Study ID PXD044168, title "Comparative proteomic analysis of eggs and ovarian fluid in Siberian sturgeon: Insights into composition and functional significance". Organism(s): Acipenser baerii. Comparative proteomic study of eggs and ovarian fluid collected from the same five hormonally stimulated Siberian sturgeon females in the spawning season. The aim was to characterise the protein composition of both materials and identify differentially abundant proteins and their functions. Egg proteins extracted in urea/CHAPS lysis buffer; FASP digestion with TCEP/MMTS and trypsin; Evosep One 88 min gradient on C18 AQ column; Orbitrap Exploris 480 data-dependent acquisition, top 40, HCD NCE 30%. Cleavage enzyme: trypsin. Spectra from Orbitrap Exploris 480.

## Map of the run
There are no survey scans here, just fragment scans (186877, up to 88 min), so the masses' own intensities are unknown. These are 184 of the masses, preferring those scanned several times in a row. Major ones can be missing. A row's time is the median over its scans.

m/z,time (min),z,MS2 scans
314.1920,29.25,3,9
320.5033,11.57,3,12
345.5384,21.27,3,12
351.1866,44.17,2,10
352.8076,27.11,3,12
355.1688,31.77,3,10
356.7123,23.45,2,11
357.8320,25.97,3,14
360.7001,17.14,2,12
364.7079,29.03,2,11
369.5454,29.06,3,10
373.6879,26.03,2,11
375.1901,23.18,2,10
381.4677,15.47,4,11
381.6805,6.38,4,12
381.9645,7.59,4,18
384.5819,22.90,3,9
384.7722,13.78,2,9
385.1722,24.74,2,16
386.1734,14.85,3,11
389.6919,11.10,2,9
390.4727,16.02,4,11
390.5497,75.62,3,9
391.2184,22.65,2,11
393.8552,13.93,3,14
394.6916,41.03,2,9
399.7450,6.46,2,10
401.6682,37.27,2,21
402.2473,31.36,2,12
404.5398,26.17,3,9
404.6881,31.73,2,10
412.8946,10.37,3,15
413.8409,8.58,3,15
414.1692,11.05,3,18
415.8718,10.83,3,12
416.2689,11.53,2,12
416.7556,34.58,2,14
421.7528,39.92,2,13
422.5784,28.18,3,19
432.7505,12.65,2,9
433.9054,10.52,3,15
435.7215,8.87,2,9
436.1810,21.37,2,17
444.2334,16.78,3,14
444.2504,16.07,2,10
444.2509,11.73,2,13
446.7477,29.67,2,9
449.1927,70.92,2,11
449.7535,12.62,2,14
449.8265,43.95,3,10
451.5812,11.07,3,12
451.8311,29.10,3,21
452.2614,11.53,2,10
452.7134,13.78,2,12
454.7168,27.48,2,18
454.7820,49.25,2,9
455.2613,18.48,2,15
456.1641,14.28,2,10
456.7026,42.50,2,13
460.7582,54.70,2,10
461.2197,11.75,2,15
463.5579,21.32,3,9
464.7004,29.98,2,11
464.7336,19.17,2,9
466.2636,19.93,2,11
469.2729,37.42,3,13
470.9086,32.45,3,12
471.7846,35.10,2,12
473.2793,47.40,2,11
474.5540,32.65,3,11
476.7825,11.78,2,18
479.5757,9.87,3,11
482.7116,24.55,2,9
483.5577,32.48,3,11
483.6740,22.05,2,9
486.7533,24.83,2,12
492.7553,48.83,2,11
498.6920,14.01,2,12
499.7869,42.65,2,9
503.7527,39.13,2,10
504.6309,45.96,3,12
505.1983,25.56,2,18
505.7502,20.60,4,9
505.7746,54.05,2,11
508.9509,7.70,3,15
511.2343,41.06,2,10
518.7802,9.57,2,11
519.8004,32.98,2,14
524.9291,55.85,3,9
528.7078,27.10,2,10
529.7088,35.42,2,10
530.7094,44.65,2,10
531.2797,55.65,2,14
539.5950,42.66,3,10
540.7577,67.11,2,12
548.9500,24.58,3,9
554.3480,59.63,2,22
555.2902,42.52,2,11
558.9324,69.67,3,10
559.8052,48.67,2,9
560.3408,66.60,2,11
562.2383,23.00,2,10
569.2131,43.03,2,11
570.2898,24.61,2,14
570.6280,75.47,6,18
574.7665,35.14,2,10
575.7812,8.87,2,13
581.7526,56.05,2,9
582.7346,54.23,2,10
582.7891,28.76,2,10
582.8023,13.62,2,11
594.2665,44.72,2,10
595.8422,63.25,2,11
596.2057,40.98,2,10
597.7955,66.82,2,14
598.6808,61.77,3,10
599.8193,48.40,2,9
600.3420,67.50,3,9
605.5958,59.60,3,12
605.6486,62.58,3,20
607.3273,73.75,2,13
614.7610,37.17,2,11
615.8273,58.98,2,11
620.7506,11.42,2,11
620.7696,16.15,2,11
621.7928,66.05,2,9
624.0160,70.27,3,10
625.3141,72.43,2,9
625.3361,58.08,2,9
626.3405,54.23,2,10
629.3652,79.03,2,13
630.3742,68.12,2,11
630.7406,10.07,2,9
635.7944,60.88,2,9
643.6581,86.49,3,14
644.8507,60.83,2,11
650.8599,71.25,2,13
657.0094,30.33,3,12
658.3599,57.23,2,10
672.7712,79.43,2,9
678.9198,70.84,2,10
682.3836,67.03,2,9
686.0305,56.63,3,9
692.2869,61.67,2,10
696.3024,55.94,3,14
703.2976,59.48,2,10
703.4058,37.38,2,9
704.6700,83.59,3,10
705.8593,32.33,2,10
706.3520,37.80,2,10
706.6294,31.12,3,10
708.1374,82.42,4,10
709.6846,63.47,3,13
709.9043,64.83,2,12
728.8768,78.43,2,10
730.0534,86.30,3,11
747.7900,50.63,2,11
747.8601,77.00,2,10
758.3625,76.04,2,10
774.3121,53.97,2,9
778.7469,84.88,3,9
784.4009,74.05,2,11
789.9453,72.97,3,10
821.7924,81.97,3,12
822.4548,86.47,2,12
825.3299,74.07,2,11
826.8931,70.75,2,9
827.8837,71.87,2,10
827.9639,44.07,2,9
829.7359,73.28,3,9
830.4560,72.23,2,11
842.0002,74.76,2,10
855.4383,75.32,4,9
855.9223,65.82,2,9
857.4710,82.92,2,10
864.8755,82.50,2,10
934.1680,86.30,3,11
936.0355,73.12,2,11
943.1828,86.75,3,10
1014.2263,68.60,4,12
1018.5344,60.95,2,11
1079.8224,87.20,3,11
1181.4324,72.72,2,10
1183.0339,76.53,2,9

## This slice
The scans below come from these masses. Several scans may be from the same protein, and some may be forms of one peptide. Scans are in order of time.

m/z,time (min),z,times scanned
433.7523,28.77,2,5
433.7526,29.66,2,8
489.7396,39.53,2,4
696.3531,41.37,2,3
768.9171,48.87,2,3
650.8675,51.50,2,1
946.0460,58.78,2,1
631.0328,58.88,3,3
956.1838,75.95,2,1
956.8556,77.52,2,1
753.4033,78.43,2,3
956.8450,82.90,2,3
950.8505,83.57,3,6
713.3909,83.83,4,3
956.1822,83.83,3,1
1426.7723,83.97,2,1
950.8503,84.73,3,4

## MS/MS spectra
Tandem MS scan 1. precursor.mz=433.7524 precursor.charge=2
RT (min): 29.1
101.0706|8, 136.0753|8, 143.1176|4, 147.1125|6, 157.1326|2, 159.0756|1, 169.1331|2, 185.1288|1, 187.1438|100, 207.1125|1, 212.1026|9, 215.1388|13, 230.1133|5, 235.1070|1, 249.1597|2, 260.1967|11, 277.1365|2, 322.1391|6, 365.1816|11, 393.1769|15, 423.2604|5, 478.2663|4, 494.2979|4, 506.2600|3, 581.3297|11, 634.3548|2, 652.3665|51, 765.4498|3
Rank 1: TLASAYIK [99%]
Protein: Vitellogenin (E1AW13, Acipenser baerii)
Peaks accounted for: 136.0753 -> imm. Y, 147.1125 -> y1, 157.1326 -> internal LA-CO, 159.0756 -> internal AS, 185.1288 -> internal LA, 187.1438 -> a2, 207.1125 -> internal AY-CO, 212.1026 -> internal ASA-H2O, 215.1388 -> b2, 230.1133 -> internal ASA, 235.1070 -> internal AY, 260.1967 -> y2, 322.1391 -> internal SAY, 393.1769 -> internal ASAY, 423.2604 -> y3, 494.2979 -> y4, 581.3297 -> y5, 634.3548 -> y6-H2O, 652.3665 -> y6, 765.4498 -> y7

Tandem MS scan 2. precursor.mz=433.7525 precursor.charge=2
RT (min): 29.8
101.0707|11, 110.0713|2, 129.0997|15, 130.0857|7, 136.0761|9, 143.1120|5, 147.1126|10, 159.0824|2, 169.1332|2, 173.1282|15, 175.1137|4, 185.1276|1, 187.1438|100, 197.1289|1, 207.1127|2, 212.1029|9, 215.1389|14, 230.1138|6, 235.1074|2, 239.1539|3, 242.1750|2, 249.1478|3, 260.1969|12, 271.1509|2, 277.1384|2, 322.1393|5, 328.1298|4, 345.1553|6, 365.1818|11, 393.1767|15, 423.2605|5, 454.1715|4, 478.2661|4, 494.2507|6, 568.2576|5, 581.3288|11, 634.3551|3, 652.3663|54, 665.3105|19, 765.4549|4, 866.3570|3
The same precursor as scan 1. Recurring here: that scan's b2, y1, y2, y3, y5, y6 and y7.
Rank 1: TLASAYIK [99%]
Protein: Vitellogenin (E1AW13, Acipenser baerii)
Peaks accounted for: 130.0857 -> y1-NH3, 136.0761 -> imm. Y, 147.1126 -> y1, 185.1276 -> internal LA, 187.1438 -> a2, 197.1289 -> b2-H2O, 207.1127 -> internal AY-CO, 212.1029 -> internal ASA-H2O, 215.1389 -> b2, 230.1138 -> internal ASA, 235.1074 -> internal AY, 260.1969 -> y2, 322.1393 -> internal SAY, 393.1767 -> internal ASAY, 423.2605 -> y3, 581.3288 -> y5, 634.3551 -> y6-H2O, 652.3663 -> y6, 765.4549 -> y7

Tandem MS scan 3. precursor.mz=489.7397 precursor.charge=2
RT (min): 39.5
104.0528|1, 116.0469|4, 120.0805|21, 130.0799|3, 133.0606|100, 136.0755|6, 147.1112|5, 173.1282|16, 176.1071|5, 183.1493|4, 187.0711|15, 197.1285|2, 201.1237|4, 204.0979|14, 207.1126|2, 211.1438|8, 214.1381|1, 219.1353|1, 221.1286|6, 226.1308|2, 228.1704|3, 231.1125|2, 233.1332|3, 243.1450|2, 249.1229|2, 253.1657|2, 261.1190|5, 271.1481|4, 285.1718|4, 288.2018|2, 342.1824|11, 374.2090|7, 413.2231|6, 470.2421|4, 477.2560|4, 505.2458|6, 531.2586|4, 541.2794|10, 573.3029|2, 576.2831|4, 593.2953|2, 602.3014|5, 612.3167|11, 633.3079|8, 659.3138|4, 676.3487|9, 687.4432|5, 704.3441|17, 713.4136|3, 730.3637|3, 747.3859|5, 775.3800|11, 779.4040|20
Rank 1: YPLMAGAAAN [99%]
Protein: Vitellogenin (E1AW13, Acipenser baerii)
Peaks accounted for: 104.0528 -> imm. M, 133.0606 -> y1, 136.0755 -> imm. Y, 183.1493 -> internal PL-CO, 187.0711 -> y2-NH3, 204.0979 -> y2, 211.1438 -> internal PL, 261.1190 -> b2, 342.1824 -> internal PLM, 374.2090 -> b3, 413.2231 -> internal PLMA, 470.2421 -> internal PLMAG, 477.2560 -> a4, 505.2458 -> b4, 541.2794 -> internal PLMAGA, 576.2831 -> b5, 633.3079 -> b6, 676.3487 -> a7, 704.3441 -> b7, 747.3859 -> a8, 775.3800 -> b8

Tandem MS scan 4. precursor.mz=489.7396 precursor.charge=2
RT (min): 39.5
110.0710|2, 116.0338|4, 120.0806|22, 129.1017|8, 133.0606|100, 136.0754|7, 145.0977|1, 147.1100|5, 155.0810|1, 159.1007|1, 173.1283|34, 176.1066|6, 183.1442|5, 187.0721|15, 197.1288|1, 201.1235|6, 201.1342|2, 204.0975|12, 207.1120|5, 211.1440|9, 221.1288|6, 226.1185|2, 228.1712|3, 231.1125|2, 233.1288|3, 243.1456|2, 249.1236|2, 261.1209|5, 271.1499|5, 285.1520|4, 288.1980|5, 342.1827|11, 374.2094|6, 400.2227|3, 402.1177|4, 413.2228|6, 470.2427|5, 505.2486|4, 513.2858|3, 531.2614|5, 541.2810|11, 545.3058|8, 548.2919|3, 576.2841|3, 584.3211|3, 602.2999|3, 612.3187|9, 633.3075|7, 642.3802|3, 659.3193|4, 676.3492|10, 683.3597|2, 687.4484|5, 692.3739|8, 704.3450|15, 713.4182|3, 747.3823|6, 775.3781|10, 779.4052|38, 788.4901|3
Same precursor as scan 3 and at about the same time. Recurring here: scan 3's b3, b4, b5, b6, b7, b8, y1 and y2.
Rank 1: YPLMAGAAAN [99%]
Protein: Vitellogenin (E1AW13, Acipenser baerii)
Peaks accounted for: 116.0338 -> y1-NH3, 133.0606 -> y1, 136.0754 -> imm. Y, 187.0721 -> y2-NH3, 204.0975 -> y2, 233.1288 -> a2, 261.1209 -> b2, 342.1827 -> internal PLM, 374.2094 -> b3, 413.2228 -> internal PLMA, 470.2427 -> internal PLMAG, 505.2486 -> b4, 541.2810 -> internal PLMAGA, 548.2919 -> a5, 576.2841 -> b5, 633.3075 -> b6, 676.3492 -> a7, 704.3450 -> b7, 747.3823 -> a8, 775.3781 -> b8

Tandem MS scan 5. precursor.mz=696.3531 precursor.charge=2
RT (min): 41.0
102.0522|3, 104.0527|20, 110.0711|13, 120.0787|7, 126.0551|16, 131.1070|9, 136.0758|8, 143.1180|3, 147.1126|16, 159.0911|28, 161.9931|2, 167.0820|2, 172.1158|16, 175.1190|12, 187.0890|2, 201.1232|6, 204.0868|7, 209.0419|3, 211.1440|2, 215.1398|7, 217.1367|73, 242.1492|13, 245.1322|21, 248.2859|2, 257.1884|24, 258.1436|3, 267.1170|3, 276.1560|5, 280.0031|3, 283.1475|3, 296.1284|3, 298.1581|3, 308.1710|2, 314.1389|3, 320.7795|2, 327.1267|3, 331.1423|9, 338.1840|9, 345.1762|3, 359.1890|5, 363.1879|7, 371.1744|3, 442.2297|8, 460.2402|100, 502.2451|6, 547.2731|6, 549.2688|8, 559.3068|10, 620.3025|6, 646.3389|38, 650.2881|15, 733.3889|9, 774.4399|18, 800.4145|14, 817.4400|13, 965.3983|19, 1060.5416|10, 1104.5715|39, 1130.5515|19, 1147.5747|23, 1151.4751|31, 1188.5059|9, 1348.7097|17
Rank 1: MLSGWK[+43.0058]SVPSEK [90%]
Protein: Vitellogenin (E1AW13, Acipenser baerii)
Peaks accounted for: 104.0527 -> imm. M, 147.1126 -> y1, 159.0911 -> imm. W, 201.1232 -> internal LS, 217.1367 -> a2, 245.1322 -> b2, 258.1436 -> y2-H2O, 276.1560 -> y2, 331.1423 -> internal SGW, 345.1762 -> y3-H2O, 363.1879 -> y3, 371.1744 -> b4-H2O, 442.2297 -> y4-H2O, 460.2402 -> y4, 559.3068 -> y5, 646.3389 -> y6, 800.4145 -> y7-NH3, 817.4400 -> y7, 1060.5416 -> y9, 1130.5515 -> y10-NH3, 1147.5747 -> y10

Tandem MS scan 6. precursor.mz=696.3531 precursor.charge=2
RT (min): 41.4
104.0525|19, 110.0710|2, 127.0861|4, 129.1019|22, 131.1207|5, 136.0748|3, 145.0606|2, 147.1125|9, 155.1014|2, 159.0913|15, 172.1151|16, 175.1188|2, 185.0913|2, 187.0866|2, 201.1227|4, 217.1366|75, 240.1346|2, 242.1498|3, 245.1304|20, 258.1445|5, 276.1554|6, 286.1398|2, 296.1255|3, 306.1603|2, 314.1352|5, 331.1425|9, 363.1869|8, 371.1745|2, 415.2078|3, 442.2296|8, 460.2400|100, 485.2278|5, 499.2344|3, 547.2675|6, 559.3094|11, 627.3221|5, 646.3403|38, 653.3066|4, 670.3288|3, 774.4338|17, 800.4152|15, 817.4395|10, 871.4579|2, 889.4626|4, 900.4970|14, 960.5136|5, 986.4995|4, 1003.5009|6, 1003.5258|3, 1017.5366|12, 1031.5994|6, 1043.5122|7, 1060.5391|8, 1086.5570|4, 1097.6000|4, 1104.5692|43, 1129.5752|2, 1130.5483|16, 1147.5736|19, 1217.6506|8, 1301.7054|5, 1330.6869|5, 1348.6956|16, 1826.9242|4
Same precursor as scan 5 and at about the same time. Shared peaks include that scan's y2, y3, y4, y5, y6, y7, y9 and y10.
Rank 1: MLSGWK[+43.0058]SVPSEK [90%]
Protein: Vitellogenin (E1AW13, Acipenser baerii)
Peaks accounted for: 104.0525 -> imm. M, 129.1019 -> y1-H2O, 145.0606 -> internal SG, 147.1125 -> y1, 159.0913 -> imm. W, 185.0913 -> internal PS, 201.1227 -> internal LS, 217.1366 -> a2, 245.1304 -> b2, 258.1445 -> y2-H2O, 276.1554 -> y2, 296.1255 -> internal PSE-H2O, 314.1352 -> internal PSE, 331.1425 -> internal SGW, 363.1869 -> y3, 371.1745 -> b4-H2O, 415.2078 -> internal GWK[+43.0058], 442.2296 -> y4-H2O, 460.2400 -> y4, 559.3094 -> y5, 646.3403 -> y6, 800.4152 -> y7-NH3, 817.4395 -> y7, 986.4995 -> y8-NH3, 1003.5258 -> y8, 1043.5122 -> y9-NH3, 1060.5391 -> y9, 1129.5752 -> y10-H2O, 1130.5483 -> y10-NH3, 1147.5736 -> y10

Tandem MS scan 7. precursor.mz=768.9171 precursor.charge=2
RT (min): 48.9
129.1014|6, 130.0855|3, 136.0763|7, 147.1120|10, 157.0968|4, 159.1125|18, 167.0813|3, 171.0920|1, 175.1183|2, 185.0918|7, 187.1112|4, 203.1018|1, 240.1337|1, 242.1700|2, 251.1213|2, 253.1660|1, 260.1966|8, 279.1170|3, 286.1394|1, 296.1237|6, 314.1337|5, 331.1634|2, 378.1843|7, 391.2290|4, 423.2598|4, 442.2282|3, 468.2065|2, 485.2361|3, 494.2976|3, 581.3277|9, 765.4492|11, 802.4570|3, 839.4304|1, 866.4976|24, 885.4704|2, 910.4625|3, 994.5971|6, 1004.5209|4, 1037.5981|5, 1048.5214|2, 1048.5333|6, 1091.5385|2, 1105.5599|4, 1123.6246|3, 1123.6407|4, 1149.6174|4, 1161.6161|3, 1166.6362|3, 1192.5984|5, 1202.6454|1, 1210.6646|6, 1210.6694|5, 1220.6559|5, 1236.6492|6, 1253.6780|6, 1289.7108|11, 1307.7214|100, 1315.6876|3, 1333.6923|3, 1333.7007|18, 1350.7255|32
Relative to scan 2, this peptide measures about 670.33 Da heavier. The peaks in common include scan 2's y1, y2, y3, y5 and y7. Moved by the same mass: scan 2's b2 to 885.4704 (b8 here).
Rank 1: SVPSEK[+43.0058]TLASAYIK [90%]
Protein: Vitellogenin (E1AW13, Acipenser baerii)
Peaks accounted for: 129.1014 -> y1-H2O, 130.0855 -> y1-NH3, 136.0763 -> imm. Y, 147.1120 -> y1, 157.0968 -> internal PS-CO, 159.1125 -> a2, 167.0813 -> internal PS-H2O, 185.0918 -> internal PS, 260.1966 -> y2, 296.1237 -> internal PSE-H2O, 314.1337 -> internal PSE, 378.1843 -> b7-NH3++, 423.2598 -> y3, 485.2361 -> internal PSEK[+43.0058], 494.2976 -> y4, 581.3277 -> y5, 765.4492 -> y7, 866.4976 -> y8, 885.4704 -> b8, 1037.5981 -> y9, 1149.6174 -> y10-NH3, 1166.6362 -> y10, 1236.6492 -> y11-NH3, 1253.6780 -> y11, 1333.7007 -> y12-NH3, 1350.7255 -> y12

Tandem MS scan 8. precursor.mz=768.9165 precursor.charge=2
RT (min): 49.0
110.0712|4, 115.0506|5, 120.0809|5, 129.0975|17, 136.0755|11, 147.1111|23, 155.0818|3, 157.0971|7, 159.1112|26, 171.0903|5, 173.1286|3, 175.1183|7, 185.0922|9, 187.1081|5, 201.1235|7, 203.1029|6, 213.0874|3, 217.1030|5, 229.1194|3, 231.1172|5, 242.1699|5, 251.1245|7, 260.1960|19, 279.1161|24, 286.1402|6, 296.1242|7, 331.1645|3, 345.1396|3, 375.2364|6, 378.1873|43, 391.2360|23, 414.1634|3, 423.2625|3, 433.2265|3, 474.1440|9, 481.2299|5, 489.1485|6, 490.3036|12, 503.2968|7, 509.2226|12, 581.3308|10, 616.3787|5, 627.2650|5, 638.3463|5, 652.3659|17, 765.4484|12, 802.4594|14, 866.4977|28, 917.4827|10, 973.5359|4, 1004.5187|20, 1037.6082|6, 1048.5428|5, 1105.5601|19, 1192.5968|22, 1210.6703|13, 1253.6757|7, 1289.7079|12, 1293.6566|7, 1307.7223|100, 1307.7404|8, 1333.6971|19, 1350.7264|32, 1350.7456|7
The same precursor as scan 7 and at about the same time. Shared peaks include scan 7's y2, y3, y5, y7, y8, y9, y11 and y12.
Rank 1: SVPSEK[+43.0058]TLASAYIK [90%]
Protein: Vitellogenin (E1AW13, Acipenser baerii)
Peaks accounted for: 136.0755 -> imm. Y, 147.1111 -> y1, 159.1112 -> a2, 187.1081 -> b2, 260.1960 -> y2, 378.1873 -> b7-NH3++, 423.2625 -> y3, 581.3308 -> y5, 652.3659 -> y6, 765.4484 -> y7, 866.4977 -> y8, 1037.6082 -> y9, 1253.6757 -> y11, 1333.6971 -> y12-NH3, 1350.7264 -> y12

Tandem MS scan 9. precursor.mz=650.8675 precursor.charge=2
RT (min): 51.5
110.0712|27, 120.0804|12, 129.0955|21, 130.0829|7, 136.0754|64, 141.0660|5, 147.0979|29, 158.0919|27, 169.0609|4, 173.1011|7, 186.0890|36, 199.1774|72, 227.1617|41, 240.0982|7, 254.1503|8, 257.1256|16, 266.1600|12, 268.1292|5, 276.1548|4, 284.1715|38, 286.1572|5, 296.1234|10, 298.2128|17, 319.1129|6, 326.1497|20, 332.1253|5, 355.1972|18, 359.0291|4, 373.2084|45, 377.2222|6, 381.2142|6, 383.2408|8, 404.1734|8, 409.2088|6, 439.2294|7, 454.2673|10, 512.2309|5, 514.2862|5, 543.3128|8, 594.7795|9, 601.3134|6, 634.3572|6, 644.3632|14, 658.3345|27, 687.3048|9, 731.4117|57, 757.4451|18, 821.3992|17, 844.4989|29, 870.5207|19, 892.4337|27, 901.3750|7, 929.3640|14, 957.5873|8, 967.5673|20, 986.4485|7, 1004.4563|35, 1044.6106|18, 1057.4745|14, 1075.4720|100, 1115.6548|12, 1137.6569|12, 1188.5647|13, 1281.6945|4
Rank 1: NAASILPSAVVMK [99%]
Protein: Vitellogenin (E1AW13, Acipenser baerii)
Peaks accounted for: 158.0919 -> a2, 169.0609 -> b2-NH3, 186.0890 -> b2, 240.0982 -> b3-NH3, 257.1256 -> b3, 326.1497 -> b4-H2O, 355.1972 -> internal PSAV, 377.2222 -> y3, 439.2294 -> b5-H2O, 454.2673 -> internal PSAVV, 514.2862 -> y10-NH3++, 634.3572 -> y6, 731.4117 -> y7, 844.4989 -> y8, 957.5873 -> y9, 1044.6106 -> y10, 1115.6548 -> y11

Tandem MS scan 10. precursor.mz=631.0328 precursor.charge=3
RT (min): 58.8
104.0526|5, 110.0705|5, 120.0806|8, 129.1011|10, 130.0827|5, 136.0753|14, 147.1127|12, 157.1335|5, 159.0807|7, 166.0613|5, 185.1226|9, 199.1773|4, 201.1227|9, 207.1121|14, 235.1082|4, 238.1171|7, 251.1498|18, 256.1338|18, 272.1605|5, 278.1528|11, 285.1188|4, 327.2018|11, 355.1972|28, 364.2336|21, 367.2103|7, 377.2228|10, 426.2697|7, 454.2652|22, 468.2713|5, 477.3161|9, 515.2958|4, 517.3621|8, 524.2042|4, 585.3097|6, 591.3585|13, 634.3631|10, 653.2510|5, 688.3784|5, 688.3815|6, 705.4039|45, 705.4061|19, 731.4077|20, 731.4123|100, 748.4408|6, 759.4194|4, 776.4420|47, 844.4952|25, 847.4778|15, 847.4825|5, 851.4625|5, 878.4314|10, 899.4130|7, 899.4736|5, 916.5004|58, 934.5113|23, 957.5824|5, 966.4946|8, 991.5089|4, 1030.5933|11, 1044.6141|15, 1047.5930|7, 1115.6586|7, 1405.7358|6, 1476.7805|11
Relative to scan 9, the neutral mass is about 590.36 Da heavier. The peaks in common include scan 9's y3, y6, y7, y8, y9, y10 and y11. Shifted by that mass: that scan's b2 to 776.4420 (b7 here), b3 to 847.4778 (b8 here).
Rank 1: IHIINNAASILPSAVVMK [99%]
Protein: Vitellogenin (E1AW13, Acipenser baerii)
Peaks accounted for: 104.0526 -> imm. M, 110.0705 -> imm. H, 129.1011 -> y1-H2O, 147.1127 -> y1, 201.1227 -> internal SI, 251.1498 -> b2, 272.1605 -> internal ASI, 278.1528 -> y2, 355.1972 -> internal PSAV, 364.2336 -> b3, 377.2228 -> y3, 454.2652 -> internal PSAVV, 477.3161 -> b4, 515.2958 -> b10-H2O++, 585.3097 -> internal PSAVVM, 591.3585 -> b5, 634.3631 -> y6, 688.3784 -> b6-NH3, 705.4039 -> b6, 731.4123 -> y7, 748.4408 -> a7, 759.4194 -> b7-NH3, 776.4420 -> b7, 844.4952 -> y8, 847.4778 -> b8, 916.5004 -> b9-H2O, 934.5113 -> b9, 957.5824 -> y9, 1044.6141 -> y10, 1047.5930 -> b10, 1115.6586 -> y11

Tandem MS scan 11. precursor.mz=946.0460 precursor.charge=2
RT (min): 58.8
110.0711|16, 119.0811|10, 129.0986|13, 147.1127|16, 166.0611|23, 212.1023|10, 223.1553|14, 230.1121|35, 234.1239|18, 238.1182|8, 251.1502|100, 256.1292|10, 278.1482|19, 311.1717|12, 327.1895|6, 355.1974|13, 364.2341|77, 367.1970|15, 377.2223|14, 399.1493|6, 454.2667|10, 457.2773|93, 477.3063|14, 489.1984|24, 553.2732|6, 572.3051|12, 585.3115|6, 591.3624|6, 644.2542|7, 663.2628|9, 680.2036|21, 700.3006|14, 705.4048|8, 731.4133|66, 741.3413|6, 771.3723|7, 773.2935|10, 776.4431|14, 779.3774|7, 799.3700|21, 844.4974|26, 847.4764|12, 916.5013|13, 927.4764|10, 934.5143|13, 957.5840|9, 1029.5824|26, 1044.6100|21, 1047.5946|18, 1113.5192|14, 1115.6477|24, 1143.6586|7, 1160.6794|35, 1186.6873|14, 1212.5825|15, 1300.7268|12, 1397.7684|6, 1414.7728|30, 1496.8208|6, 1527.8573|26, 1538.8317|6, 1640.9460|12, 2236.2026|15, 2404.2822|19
The same neutral mass as scan 10, in a different charge state and at about the same time. The peaks in common include scan 10's b10, y1, y3, y7, y8, y9, y10 and y11.
Rank 1: IHIINNAASILPSAVVMK [99%]
Protein: Vitellogenin (E1AW13, Acipenser baerii)
Peaks accounted for: 110.0711 -> imm. H, 147.1127 -> y1, 212.1023 -> internal AAS-H2O, 223.1553 -> a2, 230.1121 -> internal AAS, 238.1182 -> internal PSA-H2O, 251.1502 -> b2, 256.1292 -> internal PSA, 355.1974 -> internal PSAV, 364.2341 -> b3, 377.2223 -> y3, 454.2667 -> internal PSAVV, 591.3624 -> b5, 705.4048 -> b6, 731.4133 -> y7, 776.4431 -> b7, 844.4974 -> y8, 847.4764 -> b8, 916.5013 -> b9-H2O, 934.5143 -> b9, 957.5840 -> y9, 1029.5824 -> b10-H2O, 1044.6100 -> y10, 1047.5946 -> b10, 1115.6477 -> y11, 1143.6586 -> b11-NH3, 1160.6794 -> b11, 1186.6873 -> y12, 1300.7268 -> y13, 1414.7728 -> y14, 1527.8573 -> y15, 1640.9460 -> y16

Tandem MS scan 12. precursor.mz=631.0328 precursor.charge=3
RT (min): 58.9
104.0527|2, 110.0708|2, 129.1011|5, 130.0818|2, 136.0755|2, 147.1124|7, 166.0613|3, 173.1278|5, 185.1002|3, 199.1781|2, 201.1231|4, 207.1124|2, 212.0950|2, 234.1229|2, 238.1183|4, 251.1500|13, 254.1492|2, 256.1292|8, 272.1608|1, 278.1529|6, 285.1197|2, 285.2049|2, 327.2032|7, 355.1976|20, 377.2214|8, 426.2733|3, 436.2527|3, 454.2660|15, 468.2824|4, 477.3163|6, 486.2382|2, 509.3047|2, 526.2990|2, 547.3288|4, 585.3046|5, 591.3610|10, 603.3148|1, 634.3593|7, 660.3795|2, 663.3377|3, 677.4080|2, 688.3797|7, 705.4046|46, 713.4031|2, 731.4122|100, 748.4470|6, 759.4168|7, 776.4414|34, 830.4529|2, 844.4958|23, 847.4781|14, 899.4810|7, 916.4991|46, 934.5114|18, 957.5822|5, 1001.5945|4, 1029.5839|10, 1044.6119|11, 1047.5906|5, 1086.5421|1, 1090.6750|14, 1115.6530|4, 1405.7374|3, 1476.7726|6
The same precursor as scan 10 and at about the same time. The peaks in common include scan 10's y2, y3, y6, y7, y8, y9, y10 and y11.
Rank 1: IHIINNAASILPSAVVMK [99%]
Protein: Vitellogenin (E1AW13, Acipenser baerii)
Peaks accounted for: 104.0527 -> imm. M, 110.0708 -> imm. H, 129.1011 -> y1-H2O, 147.1124 -> y1, 173.1278 -> internal SI-CO, 201.1231 -> internal SI, 238.1183 -> internal PSA-H2O, 251.1500 -> b2, 254.1492 -> internal ASI-H2O, 256.1292 -> internal PSA, 272.1608 -> internal ASI, 278.1529 -> y2, 355.1976 -> internal PSAV, 377.2214 -> y3, 454.2660 -> internal PSAVV, 477.3163 -> b4, 547.3288 -> y5, 585.3046 -> internal PSAVVM, 591.3610 -> b5, 634.3593 -> y6, 677.4080 -> a6, 688.3797 -> b6-NH3, 705.4046 -> b6, 713.4031 -> y7-H2O, 731.4122 -> y7, 748.4470 -> a7, 759.4168 -> b7-NH3, 776.4414 -> b7, 830.4529 -> b8-NH3, 844.4958 -> y8, 847.4781 -> b8, 916.4991 -> b9-H2O, 934.5114 -> b9, 957.5822 -> y9, 1029.5839 -> b10-H2O, 1044.6119 -> y10, 1047.5906 -> b10, 1115.6530 -> y11

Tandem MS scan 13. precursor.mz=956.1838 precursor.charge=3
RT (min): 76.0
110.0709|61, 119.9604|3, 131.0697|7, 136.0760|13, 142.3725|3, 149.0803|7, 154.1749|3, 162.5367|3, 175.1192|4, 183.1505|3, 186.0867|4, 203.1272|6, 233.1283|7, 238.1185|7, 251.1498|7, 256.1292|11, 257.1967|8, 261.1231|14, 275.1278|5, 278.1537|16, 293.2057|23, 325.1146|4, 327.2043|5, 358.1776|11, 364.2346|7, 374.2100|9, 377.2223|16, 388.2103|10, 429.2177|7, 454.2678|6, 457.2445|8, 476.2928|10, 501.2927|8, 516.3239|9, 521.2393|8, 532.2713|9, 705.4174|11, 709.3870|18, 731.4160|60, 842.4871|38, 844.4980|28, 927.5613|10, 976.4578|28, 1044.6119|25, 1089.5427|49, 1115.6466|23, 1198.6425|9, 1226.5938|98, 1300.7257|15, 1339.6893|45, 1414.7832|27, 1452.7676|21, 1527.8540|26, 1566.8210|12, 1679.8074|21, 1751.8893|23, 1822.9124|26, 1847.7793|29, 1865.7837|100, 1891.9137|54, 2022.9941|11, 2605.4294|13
Relative to scan 11, this peptide measures about 975.45 Da heavier. Shared peaks include scan 11's y3, y7, y8, y10, y11, y13, y14 and y15. Shifted by that mass: that scan's b2 to 1226.5938 (b12 here), b3 to 1339.6893 (b13 here), b5 to 1566.8210 (b15 here), b7 to 1751.8893 (b17 here), b8 to 1822.9124 (b18 here).
Rank 1: YPLM[+15.9949]AGAAANIHIINNAASILPSAVVMK [98%]
Protein: Vitellogenin (E1AW13, Acipenser baerii)
Peaks accounted for: 110.0709 -> imm. H, 136.0760 -> imm. Y, 186.0867 -> internal AN, 233.1283 -> a2, 238.1185 -> internal PSA-H2O, 251.1498 -> internal IH, 256.1292 -> internal PSA, 261.1231 -> b2, 278.1537 -> y2, 358.1776 -> internal PLM[+15.9949], 364.2346 -> internal IHI, 374.2100 -> b3, 377.2223 -> y3, 429.2177 -> internal PLM[+15.9949]A, 454.2678 -> internal PSAVV, 457.2445 -> b4-CH4SO, 476.2928 -> y4, 521.2393 -> b4, 731.4160 -> y7, 844.4980 -> y8, 976.4578 -> b10, 1044.6119 -> y10, 1089.5427 -> b11, 1115.6466 -> y11, 1226.5938 -> b12, 1300.7257 -> y13, 1339.6893 -> b13, 1414.7832 -> y14, 1452.7676 -> b14, 1527.8540 -> y15, 1566.8210 -> b15, 1751.8893 -> b17, 1822.9124 -> b18, 1891.9137 -> b19-H2O

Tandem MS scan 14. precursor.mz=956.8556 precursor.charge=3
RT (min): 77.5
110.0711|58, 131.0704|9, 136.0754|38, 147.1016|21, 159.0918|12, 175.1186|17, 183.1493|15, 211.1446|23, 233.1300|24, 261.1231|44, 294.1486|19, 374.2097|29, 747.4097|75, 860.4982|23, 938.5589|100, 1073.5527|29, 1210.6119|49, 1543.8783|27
Rank 1: YPLMAGAAANIHIINNAASILPSAVVM[+15.9949]K selected as M+2 [85%] or none of these [15%]
Protein: Vitellogenin (E1AW13, Acipenser baerii)
Peaks accounted for: 110.0711 -> imm. H, 136.0754 -> imm. Y, 183.1493 -> internal PL-CO, 211.1446 -> internal PL, 233.1300 -> a2, 261.1231 -> b2, 294.1486 -> y2, 374.2097 -> b3, 747.4097 -> y7, 860.4982 -> y8, 1073.5527 -> b11, 1210.6119 -> b12, 1543.8783 -> y15

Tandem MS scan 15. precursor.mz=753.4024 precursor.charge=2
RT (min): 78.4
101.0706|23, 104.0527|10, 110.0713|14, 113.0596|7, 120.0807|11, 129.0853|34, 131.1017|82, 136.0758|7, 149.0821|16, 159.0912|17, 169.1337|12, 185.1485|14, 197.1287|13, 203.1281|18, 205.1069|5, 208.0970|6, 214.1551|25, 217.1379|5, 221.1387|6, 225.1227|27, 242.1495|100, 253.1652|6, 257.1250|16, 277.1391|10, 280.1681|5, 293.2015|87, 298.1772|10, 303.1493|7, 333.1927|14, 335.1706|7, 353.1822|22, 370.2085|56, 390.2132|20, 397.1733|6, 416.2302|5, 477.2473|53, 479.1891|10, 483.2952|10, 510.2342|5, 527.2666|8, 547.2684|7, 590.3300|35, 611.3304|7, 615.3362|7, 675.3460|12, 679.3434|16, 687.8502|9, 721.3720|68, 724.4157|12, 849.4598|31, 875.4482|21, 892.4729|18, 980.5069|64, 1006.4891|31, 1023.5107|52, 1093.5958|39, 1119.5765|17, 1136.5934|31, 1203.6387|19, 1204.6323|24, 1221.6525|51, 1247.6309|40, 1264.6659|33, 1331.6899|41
Rank 1: IQQIMK[+43.0058]MLSGWK [90%]
Protein: Vitellogenin (E1AW13, Acipenser baerii)
Peaks accounted for: 101.0706 -> imm. Q, 104.0527 -> imm. M, 159.0912 -> imm. W, 214.1551 -> a2, 225.1227 -> b2-NH3, 242.1495 -> b2, 257.1250 -> internal QQ, 303.1493 -> internal MK[+43.0058], 333.1927 -> y2, 353.1822 -> b3-NH3, 370.2085 -> b3, 390.2132 -> y3, 416.2302 -> internal IMK[+43.0058], 477.2473 -> y4, 483.2952 -> b4, 590.3300 -> y5, 687.8502 -> y11-H2O++, 721.3720 -> y6, 875.4482 -> y7-NH3, 892.4729 -> y7, 1006.4891 -> y8-NH3, 1023.5107 -> y8, 1119.5765 -> y9-NH3, 1136.5934 -> y9, 1247.6309 -> y10-NH3, 1264.6659 -> y10

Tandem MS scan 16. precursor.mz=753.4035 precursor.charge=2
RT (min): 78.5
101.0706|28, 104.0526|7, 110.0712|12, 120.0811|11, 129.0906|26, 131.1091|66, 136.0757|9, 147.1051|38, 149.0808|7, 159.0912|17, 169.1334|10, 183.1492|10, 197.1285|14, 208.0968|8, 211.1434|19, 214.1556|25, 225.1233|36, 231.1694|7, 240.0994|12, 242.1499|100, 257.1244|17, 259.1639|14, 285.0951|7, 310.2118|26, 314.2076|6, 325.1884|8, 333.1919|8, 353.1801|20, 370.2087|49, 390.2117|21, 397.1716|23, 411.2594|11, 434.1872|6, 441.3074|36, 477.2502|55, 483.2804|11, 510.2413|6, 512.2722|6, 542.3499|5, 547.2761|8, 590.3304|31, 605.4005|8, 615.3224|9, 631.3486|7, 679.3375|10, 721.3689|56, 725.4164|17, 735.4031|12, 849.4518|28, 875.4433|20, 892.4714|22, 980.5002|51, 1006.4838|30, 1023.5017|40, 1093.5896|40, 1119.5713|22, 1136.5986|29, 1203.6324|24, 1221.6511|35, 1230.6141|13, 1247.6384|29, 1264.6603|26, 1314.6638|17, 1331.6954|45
The same precursor as scan 15 and at about the same time. The peaks in common include that scan's y3, y4, y5, y6, y7, y8, y9 and y10.
Rank 1: IQQIMK[+43.0058]MLSGWK [90%]
Protein: Vitellogenin (E1AW13, Acipenser baerii)
Peaks accounted for: 101.0706 -> imm. Q, 104.0526 -> imm. M, 159.0912 -> imm. W, 214.1556 -> a2, 225.1233 -> b2-NH3, 242.1499 -> b2, 257.1244 -> internal QQ, 333.1919 -> y2, 353.1801 -> b3-NH3, 370.2087 -> b3, 390.2117 -> y3, 434.1872 -> internal MK[+43.0058]M, 477.2502 -> y4, 547.2761 -> internal IMK[+43.0058]M, 590.3304 -> y5, 721.3689 -> y6, 875.4433 -> y7-NH3, 892.4714 -> y7, 1006.4838 -> y8-NH3, 1023.5017 -> y8, 1119.5713 -> y9-NH3, 1136.5986 -> y9, 1247.6384 -> y10-NH3, 1264.6603 -> y10

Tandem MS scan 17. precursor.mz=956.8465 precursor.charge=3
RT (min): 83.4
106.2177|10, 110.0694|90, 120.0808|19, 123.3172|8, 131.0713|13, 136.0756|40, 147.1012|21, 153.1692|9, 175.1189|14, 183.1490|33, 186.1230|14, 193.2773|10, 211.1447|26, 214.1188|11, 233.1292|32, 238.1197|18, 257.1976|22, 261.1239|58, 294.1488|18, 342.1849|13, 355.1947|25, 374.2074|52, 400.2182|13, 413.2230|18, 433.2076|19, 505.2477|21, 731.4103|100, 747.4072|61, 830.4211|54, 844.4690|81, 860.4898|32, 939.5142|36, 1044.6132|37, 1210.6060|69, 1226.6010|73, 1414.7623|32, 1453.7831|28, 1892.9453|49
Rank 1: YPLMAGAAANIHIINN[+0.9840]AASILPSAVVM[+15.9949]K selected as M+1 [30%] or YPLMAGAAANIHIIN[+0.9840]NAASILPSAVVM[+15.9949]K selected as M+1 [30%] or YPLMAGAAANIHIINNAASILPSAVVM[+15.9949]K selected as M+2 [25%] or none of these [15%]
The 1 Da shift has two readings: isotope or deamidation.
Protein: Vitellogenin (E1AW13, Acipenser baerii)
Fragments explained for the first candidate: 110.0694 -> imm. H, 136.0756 -> imm. Y, 214.1188 -> internal AAA, 233.1292 -> a2, 261.1239 -> b2, 294.1488 -> y2, 342.1849 -> internal PLM, 355.1947 -> internal PSAV, 374.2074 -> b3, 413.2230 -> internal PLMA, 505.2477 -> b4, 747.4072 -> y7, 860.4898 -> y8, 1210.6060 -> b12

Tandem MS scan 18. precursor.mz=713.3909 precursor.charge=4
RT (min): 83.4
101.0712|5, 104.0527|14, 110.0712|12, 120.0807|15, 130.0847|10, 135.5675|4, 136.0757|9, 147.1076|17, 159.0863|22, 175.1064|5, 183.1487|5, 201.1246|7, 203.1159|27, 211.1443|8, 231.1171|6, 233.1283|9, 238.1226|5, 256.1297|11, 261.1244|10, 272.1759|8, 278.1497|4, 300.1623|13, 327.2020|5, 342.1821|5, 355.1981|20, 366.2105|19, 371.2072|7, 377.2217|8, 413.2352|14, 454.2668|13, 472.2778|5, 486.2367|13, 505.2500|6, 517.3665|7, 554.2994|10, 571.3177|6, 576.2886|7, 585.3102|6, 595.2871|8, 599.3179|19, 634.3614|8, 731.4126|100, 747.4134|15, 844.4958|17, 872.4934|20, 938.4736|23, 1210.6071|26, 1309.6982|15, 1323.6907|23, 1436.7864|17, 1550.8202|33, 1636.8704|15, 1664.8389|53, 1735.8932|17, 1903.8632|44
Against scan 13, the neutral mass is about 16.00 Da lighter. Shared peaks include scan 13's b2, y2, y3, y7 and y8. Shifted by that mass: that scan's b4 to 505.2500, b12 to 1210.6071, b13 to 1323.6907, b14 to 1436.7864, b15 to 1550.8202.
Rank 1: YPLMAGAAANIHIINNAASILPSAVVMK [99%]
Protein: Vitellogenin (E1AW13, Acipenser baerii)
Peaks accounted for: 104.0527 -> imm. M, 110.0712 -> imm. H, 130.0847 -> y1-NH3, 136.0757 -> imm. Y, 183.1487 -> internal PL-CO, 201.1246 -> internal SI, 211.1443 -> internal PL, 231.1171 -> internal VM, 233.1283 -> a2, 256.1297 -> internal PSA, 261.1244 -> b2, 278.1497 -> y2, 355.1981 -> internal PSAV, 366.2105 -> y7++, 377.2217 -> y3, 454.2668 -> internal PSAVV, 505.2500 -> b4, 576.2886 -> b5, 585.3102 -> internal PSAVVM, 634.3614 -> y6, 731.4126 -> y7, 844.4958 -> y8, 938.4736 -> b19-H2O++, 1210.6071 -> b12, 1323.6907 -> b13, 1436.7864 -> b14, 1550.8202 -> b15, 1735.8932 -> b17

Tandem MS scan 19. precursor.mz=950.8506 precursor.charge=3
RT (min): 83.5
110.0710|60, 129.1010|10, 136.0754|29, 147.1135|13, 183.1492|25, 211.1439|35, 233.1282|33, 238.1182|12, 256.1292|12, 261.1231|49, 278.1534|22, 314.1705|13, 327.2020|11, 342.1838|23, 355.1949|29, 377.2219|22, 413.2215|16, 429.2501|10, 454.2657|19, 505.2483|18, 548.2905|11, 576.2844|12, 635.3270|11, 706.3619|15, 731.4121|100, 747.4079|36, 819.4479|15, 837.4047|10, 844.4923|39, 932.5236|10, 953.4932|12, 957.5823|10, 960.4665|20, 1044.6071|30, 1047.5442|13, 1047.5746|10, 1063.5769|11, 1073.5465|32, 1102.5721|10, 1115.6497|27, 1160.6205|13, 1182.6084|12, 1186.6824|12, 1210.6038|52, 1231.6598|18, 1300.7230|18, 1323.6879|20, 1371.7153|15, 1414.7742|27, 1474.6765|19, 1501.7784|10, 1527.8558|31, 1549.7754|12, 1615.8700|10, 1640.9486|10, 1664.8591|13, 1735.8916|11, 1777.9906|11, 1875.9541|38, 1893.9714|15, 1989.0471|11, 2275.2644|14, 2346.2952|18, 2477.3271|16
Same neutral mass as scan 18, at another charge and at about the same time. Shared peaks include scan 18's b5, b12, b13, b17, y2, y3, y7 and y8.
Rank 1: YPLMAGAAANIHIINNAASILPSAVVMK [99%]
Protein: Vitellogenin (E1AW13, Acipenser baerii)
Peaks accounted for: 110.0710 -> imm. H, 129.1010 -> y1-H2O, 136.0754 -> imm. Y, 147.1135 -> y1, 183.1492 -> internal PL-CO, 211.1439 -> internal PL, 233.1282 -> a2, 238.1182 -> internal PSA-H2O, 256.1292 -> internal PSA, 261.1231 -> b2, 278.1534 -> y2, 342.1838 -> internal PLM, 355.1949 -> internal PSAV, 377.2219 -> y3, 413.2215 -> internal PLMA, 454.2657 -> internal PSAVV, 505.2483 -> b4, 548.2905 -> a5, 576.2844 -> b5, 731.4121 -> y7, 844.4923 -> y8, 957.5823 -> y9, 960.4665 -> b10, 1044.6071 -> y10, 1073.5465 -> b11, 1115.6497 -> y11, 1182.6084 -> a12, 1186.6824 -> y12, 1210.6038 -> b12, 1300.7230 -> y13, 1323.6879 -> b13, 1414.7742 -> y14, 1527.8558 -> y15, 1640.9486 -> y16, 1664.8591 -> b16, 1735.8916 -> b17, 1777.9906 -> y17, 1875.9541 -> b19-H2O, 1893.9714 -> b19, 1989.0471 -> b20-H2O, 2275.2644 -> y23, 2346.2952 -> y24, 2477.3271 -> y25

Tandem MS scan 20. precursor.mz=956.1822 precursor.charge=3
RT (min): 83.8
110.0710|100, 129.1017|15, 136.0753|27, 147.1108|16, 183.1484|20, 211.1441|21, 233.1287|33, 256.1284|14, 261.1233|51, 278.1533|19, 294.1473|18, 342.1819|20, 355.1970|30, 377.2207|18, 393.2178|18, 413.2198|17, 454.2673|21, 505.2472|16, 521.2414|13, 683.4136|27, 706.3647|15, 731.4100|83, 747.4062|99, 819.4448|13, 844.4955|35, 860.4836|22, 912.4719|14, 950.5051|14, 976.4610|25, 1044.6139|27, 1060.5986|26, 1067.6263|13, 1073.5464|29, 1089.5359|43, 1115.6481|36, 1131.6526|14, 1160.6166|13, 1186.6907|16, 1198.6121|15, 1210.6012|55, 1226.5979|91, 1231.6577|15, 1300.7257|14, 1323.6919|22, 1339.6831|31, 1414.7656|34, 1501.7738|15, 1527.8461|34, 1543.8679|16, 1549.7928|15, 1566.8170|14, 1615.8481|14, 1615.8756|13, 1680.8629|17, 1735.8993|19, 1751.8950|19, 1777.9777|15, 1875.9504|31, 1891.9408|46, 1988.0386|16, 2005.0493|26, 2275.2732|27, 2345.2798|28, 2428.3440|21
Same precursor as scan 13, but 8 min later. Recurring here: scan 13's y3, y7, y8, y10, y11, y13, y14 and y15.
Rank 1: YPLM[+15.9949]AGAAANIHIINNAASILPSAVVMK [98%]
Protein: Vitellogenin (E1AW13, Acipenser baerii)
Peaks accounted for: 110.0710 -> imm. H, 129.1017 -> y1-H2O, 136.0753 -> imm. Y, 147.1108 -> y1, 183.1484 -> internal PL-CO, 211.1441 -> internal PL, 233.1287 -> a2, 256.1284 -> internal PSA, 261.1233 -> b2, 278.1533 -> y2, 355.1970 -> internal PSAV, 377.2207 -> y3, 454.2673 -> internal PSAVV, 521.2414 -> b4, 731.4100 -> y7, 844.4955 -> y8, 950.5051 -> prec-NH3+++, 976.4610 -> b10, 1044.6139 -> y10, 1089.5359 -> b11, 1115.6481 -> y11, 1160.6166 -> b23++, 1186.6907 -> y12, 1226.5979 -> b12, 1300.7257 -> y13, 1339.6831 -> b13, 1414.7656 -> y14, 1527.8461 -> y15, 1549.7928 -> b15-NH3, 1566.8170 -> b15, 1680.8629 -> b16, 1751.8950 -> b17, 1777.9777 -> y17, 1891.9408 -> b19-H2O, 2005.0493 -> b20-H2O, 2275.2732 -> y23

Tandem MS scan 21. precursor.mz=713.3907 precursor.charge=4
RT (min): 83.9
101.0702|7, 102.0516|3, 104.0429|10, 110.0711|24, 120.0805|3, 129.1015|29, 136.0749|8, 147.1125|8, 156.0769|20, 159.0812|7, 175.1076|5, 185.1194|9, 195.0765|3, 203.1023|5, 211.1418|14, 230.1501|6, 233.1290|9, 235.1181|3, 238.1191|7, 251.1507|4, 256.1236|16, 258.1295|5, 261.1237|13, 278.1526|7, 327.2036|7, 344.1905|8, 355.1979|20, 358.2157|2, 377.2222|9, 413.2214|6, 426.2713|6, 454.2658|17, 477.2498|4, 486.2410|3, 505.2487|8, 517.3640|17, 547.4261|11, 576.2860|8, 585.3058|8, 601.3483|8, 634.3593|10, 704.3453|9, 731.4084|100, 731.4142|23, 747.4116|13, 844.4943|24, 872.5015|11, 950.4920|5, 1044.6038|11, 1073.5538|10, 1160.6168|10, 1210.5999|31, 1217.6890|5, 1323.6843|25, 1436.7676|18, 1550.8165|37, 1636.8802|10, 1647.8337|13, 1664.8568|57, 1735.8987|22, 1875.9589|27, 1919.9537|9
Same precursor as scan 18 and at about the same time. Shared peaks include that scan's b14, b15, b17, y2, y3, y6, y7 and y8.
Rank 1: YPLMAGAAANIHIINNAASILPSAVVMK [99%]
Protein: Vitellogenin (E1AW13, Acipenser baerii)
Peaks accounted for: 110.0711 -> imm. H, 129.1015 -> y1-H2O, 136.0749 -> imm. Y, 147.1125 -> y1, 233.1290 -> a2, 251.1507 -> internal IH, 261.1237 -> b2, 278.1526 -> y2, 355.1979 -> internal PSAV, 377.2222 -> y3, 413.2214 -> internal PLMA, 454.2658 -> internal PSAVV, 477.2498 -> a4, 505.2487 -> b4, 576.2860 -> b5, 585.3058 -> internal PSAVVM, 634.3593 -> y6, 704.3453 -> b7, 731.4142 -> y7, 844.4943 -> y8, 1044.6038 -> y10, 1073.5538 -> b11, 1210.5999 -> b12, 1323.6843 -> b13, 1436.7676 -> b14, 1550.8165 -> b15, 1647.8337 -> b16-NH3, 1664.8568 -> b16, 1735.8987 -> b17, 1875.9589 -> b19-H2O

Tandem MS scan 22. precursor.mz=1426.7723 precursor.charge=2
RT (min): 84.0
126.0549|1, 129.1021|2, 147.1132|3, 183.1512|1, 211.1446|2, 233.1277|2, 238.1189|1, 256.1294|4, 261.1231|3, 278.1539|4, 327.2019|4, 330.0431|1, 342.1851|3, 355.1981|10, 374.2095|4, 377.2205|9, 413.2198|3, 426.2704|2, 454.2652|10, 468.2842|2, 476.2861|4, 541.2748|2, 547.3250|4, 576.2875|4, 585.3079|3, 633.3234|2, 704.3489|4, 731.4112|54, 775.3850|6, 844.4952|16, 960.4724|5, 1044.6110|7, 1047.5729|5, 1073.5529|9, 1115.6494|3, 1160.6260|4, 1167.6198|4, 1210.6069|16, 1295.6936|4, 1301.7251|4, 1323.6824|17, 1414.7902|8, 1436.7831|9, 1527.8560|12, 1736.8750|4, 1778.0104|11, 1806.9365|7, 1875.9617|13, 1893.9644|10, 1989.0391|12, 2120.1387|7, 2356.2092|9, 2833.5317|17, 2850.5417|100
Rank 1: YPLMAGAAANIHIINNAASILPSAVVMK selected as M+2 [99%]
Protein: Vitellogenin (E1AW13, Acipenser baerii)
Peaks accounted for: 129.1021 -> y1-H2O, 147.1132 -> y1, 183.1512 -> internal PL-CO, 211.1446 -> internal PL, 233.1277 -> a2, 238.1189 -> internal PSA-H2O, 256.1294 -> internal PSA, 261.1231 -> b2, 278.1539 -> y2, 342.1851 -> internal PLM, 355.1981 -> internal PSAV, 374.2095 -> b3, 377.2205 -> y3, 413.2198 -> internal PLMA, 454.2652 -> internal PSAVV, 476.2861 -> y4, 547.3250 -> y5, 576.2875 -> b5, 585.3079 -> internal PSAVVM, 704.3489 -> b7, 731.4112 -> y7, 775.3850 -> b8, 844.4952 -> y8, 960.4724 -> b10, 1044.6110 -> y10, 1073.5529 -> b11, 1115.6494 -> y11, 1210.6069 -> b12, 1295.6936 -> y26++, 1323.6824 -> b13, 1414.7902 -> y14, 1436.7831 -> b14, 1527.8560 -> y15, 1778.0104 -> y17, 1806.9365 -> b18, 1875.9617 -> b19-H2O, 1893.9644 -> b19, 1989.0391 -> b20-H2O, 2120.1387 -> b21, 2850.5417 -> prec

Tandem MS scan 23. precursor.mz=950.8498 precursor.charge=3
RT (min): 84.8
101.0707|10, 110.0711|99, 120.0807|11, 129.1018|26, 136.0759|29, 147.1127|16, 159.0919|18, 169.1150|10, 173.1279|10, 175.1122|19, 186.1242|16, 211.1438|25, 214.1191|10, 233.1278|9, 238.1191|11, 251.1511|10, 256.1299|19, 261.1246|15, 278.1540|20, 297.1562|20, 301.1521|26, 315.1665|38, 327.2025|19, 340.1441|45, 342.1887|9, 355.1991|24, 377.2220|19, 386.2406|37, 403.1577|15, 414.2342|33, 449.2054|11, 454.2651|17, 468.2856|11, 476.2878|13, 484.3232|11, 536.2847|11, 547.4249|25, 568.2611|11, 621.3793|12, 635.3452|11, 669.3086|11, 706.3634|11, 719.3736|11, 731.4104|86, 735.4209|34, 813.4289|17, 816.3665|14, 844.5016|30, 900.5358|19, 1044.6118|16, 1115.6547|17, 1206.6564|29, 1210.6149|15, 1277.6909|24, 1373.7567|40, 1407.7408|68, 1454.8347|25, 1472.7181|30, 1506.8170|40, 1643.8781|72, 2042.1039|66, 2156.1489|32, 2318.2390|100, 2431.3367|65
Same precursor as scan 19. The peaks in common include that scan's b12, y1, y2, y3, y7, y8, y10 and y11.
Rank 1: YPLMAGAAANIHIINNAASILPSAVVMK [90%]
Protein: Vitellogenin (E1AW13, Acipenser baerii)
Peaks accounted for: 110.0711 -> imm. H, 129.1018 -> y1-H2O, 136.0759 -> imm. Y, 147.1127 -> y1, 214.1191 -> internal AAA, 233.1278 -> a2, 238.1191 -> internal PSA-H2O, 256.1299 -> internal PSA, 261.1246 -> b2, 278.1540 -> y2, 355.1991 -> internal PSAV, 377.2220 -> y3, 414.2342 -> y8-NH3++, 454.2651 -> internal PSAVV, 476.2878 -> y4, 731.4104 -> y7, 844.5016 -> y8, 1044.6118 -> y10, 1115.6547 -> y11, 1210.6149 -> b12

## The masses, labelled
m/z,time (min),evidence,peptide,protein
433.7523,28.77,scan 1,TLASAYIK,Vitellogenin (E1AW13)
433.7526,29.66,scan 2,TLASAYIK,Vitellogenin (E1AW13)
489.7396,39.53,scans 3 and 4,YPLMAGAAAN,Vitellogenin (E1AW13)
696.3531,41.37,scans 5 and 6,MLSGWK[+43.0058]SVPSEK,Vitellogenin (E1AW13)
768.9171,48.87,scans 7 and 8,SVPSEK[+43.0058]TLASAYIK,Vitellogenin (E1AW13)
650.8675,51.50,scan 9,NAASILPSAVVMK,Vitellogenin (E1AW13)
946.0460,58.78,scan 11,IHIINNAASILPSAVVMK,Vitellogenin (E1AW13)
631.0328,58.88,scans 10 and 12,IHIINNAASILPSAVVMK,Vitellogenin (E1AW13)
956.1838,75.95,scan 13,YPLM[+15.9949]AGAAANIHIINNAASILPSAVVMK,Vitellogenin (E1AW13)
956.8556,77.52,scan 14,YPLMAGAAANIHIINNAASILPSAVVM[+15.9949]K selected as M+2,Vitellogenin (E1AW13)
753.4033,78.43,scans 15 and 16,IQQIMK[+43.0058]MLSGWK,Vitellogenin (E1AW13)
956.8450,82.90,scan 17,YPLMAGAAANIHIINN[+0.9840]AASILPSAVVM[+15.9949]K selected as M+1 (uncertain),Vitellogenin (E1AW13)
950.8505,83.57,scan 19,YPLMAGAAANIHIINNAASILPSAVVMK,Vitellogenin (E1AW13)
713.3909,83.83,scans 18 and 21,YPLMAGAAANIHIINNAASILPSAVVMK,Vitellogenin (E1AW13)
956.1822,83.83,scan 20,YPLM[+15.9949]AGAAANIHIINNAASILPSAVVMK,Vitellogenin (E1AW13)
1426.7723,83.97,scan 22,YPLMAGAAANIHIINNAASILPSAVVMK selected as M+2,Vitellogenin (E1AW13)
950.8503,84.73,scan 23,YPLMAGAAANIHIINNAASILPSAVVMK,Vitellogenin (E1AW13)

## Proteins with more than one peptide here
- Scans 1, 2, 3, 4, 5, 6, 7, 8, 9, 10, 11, 12, 13, 14, 15, 16, 17, 18, 19, 20, 21, 22 and 23: 8 peptides of Vitellogenin (E1AW13, Acipenser baerii). These scans cover residues 623-650 and 692-717 of its 1669 residues.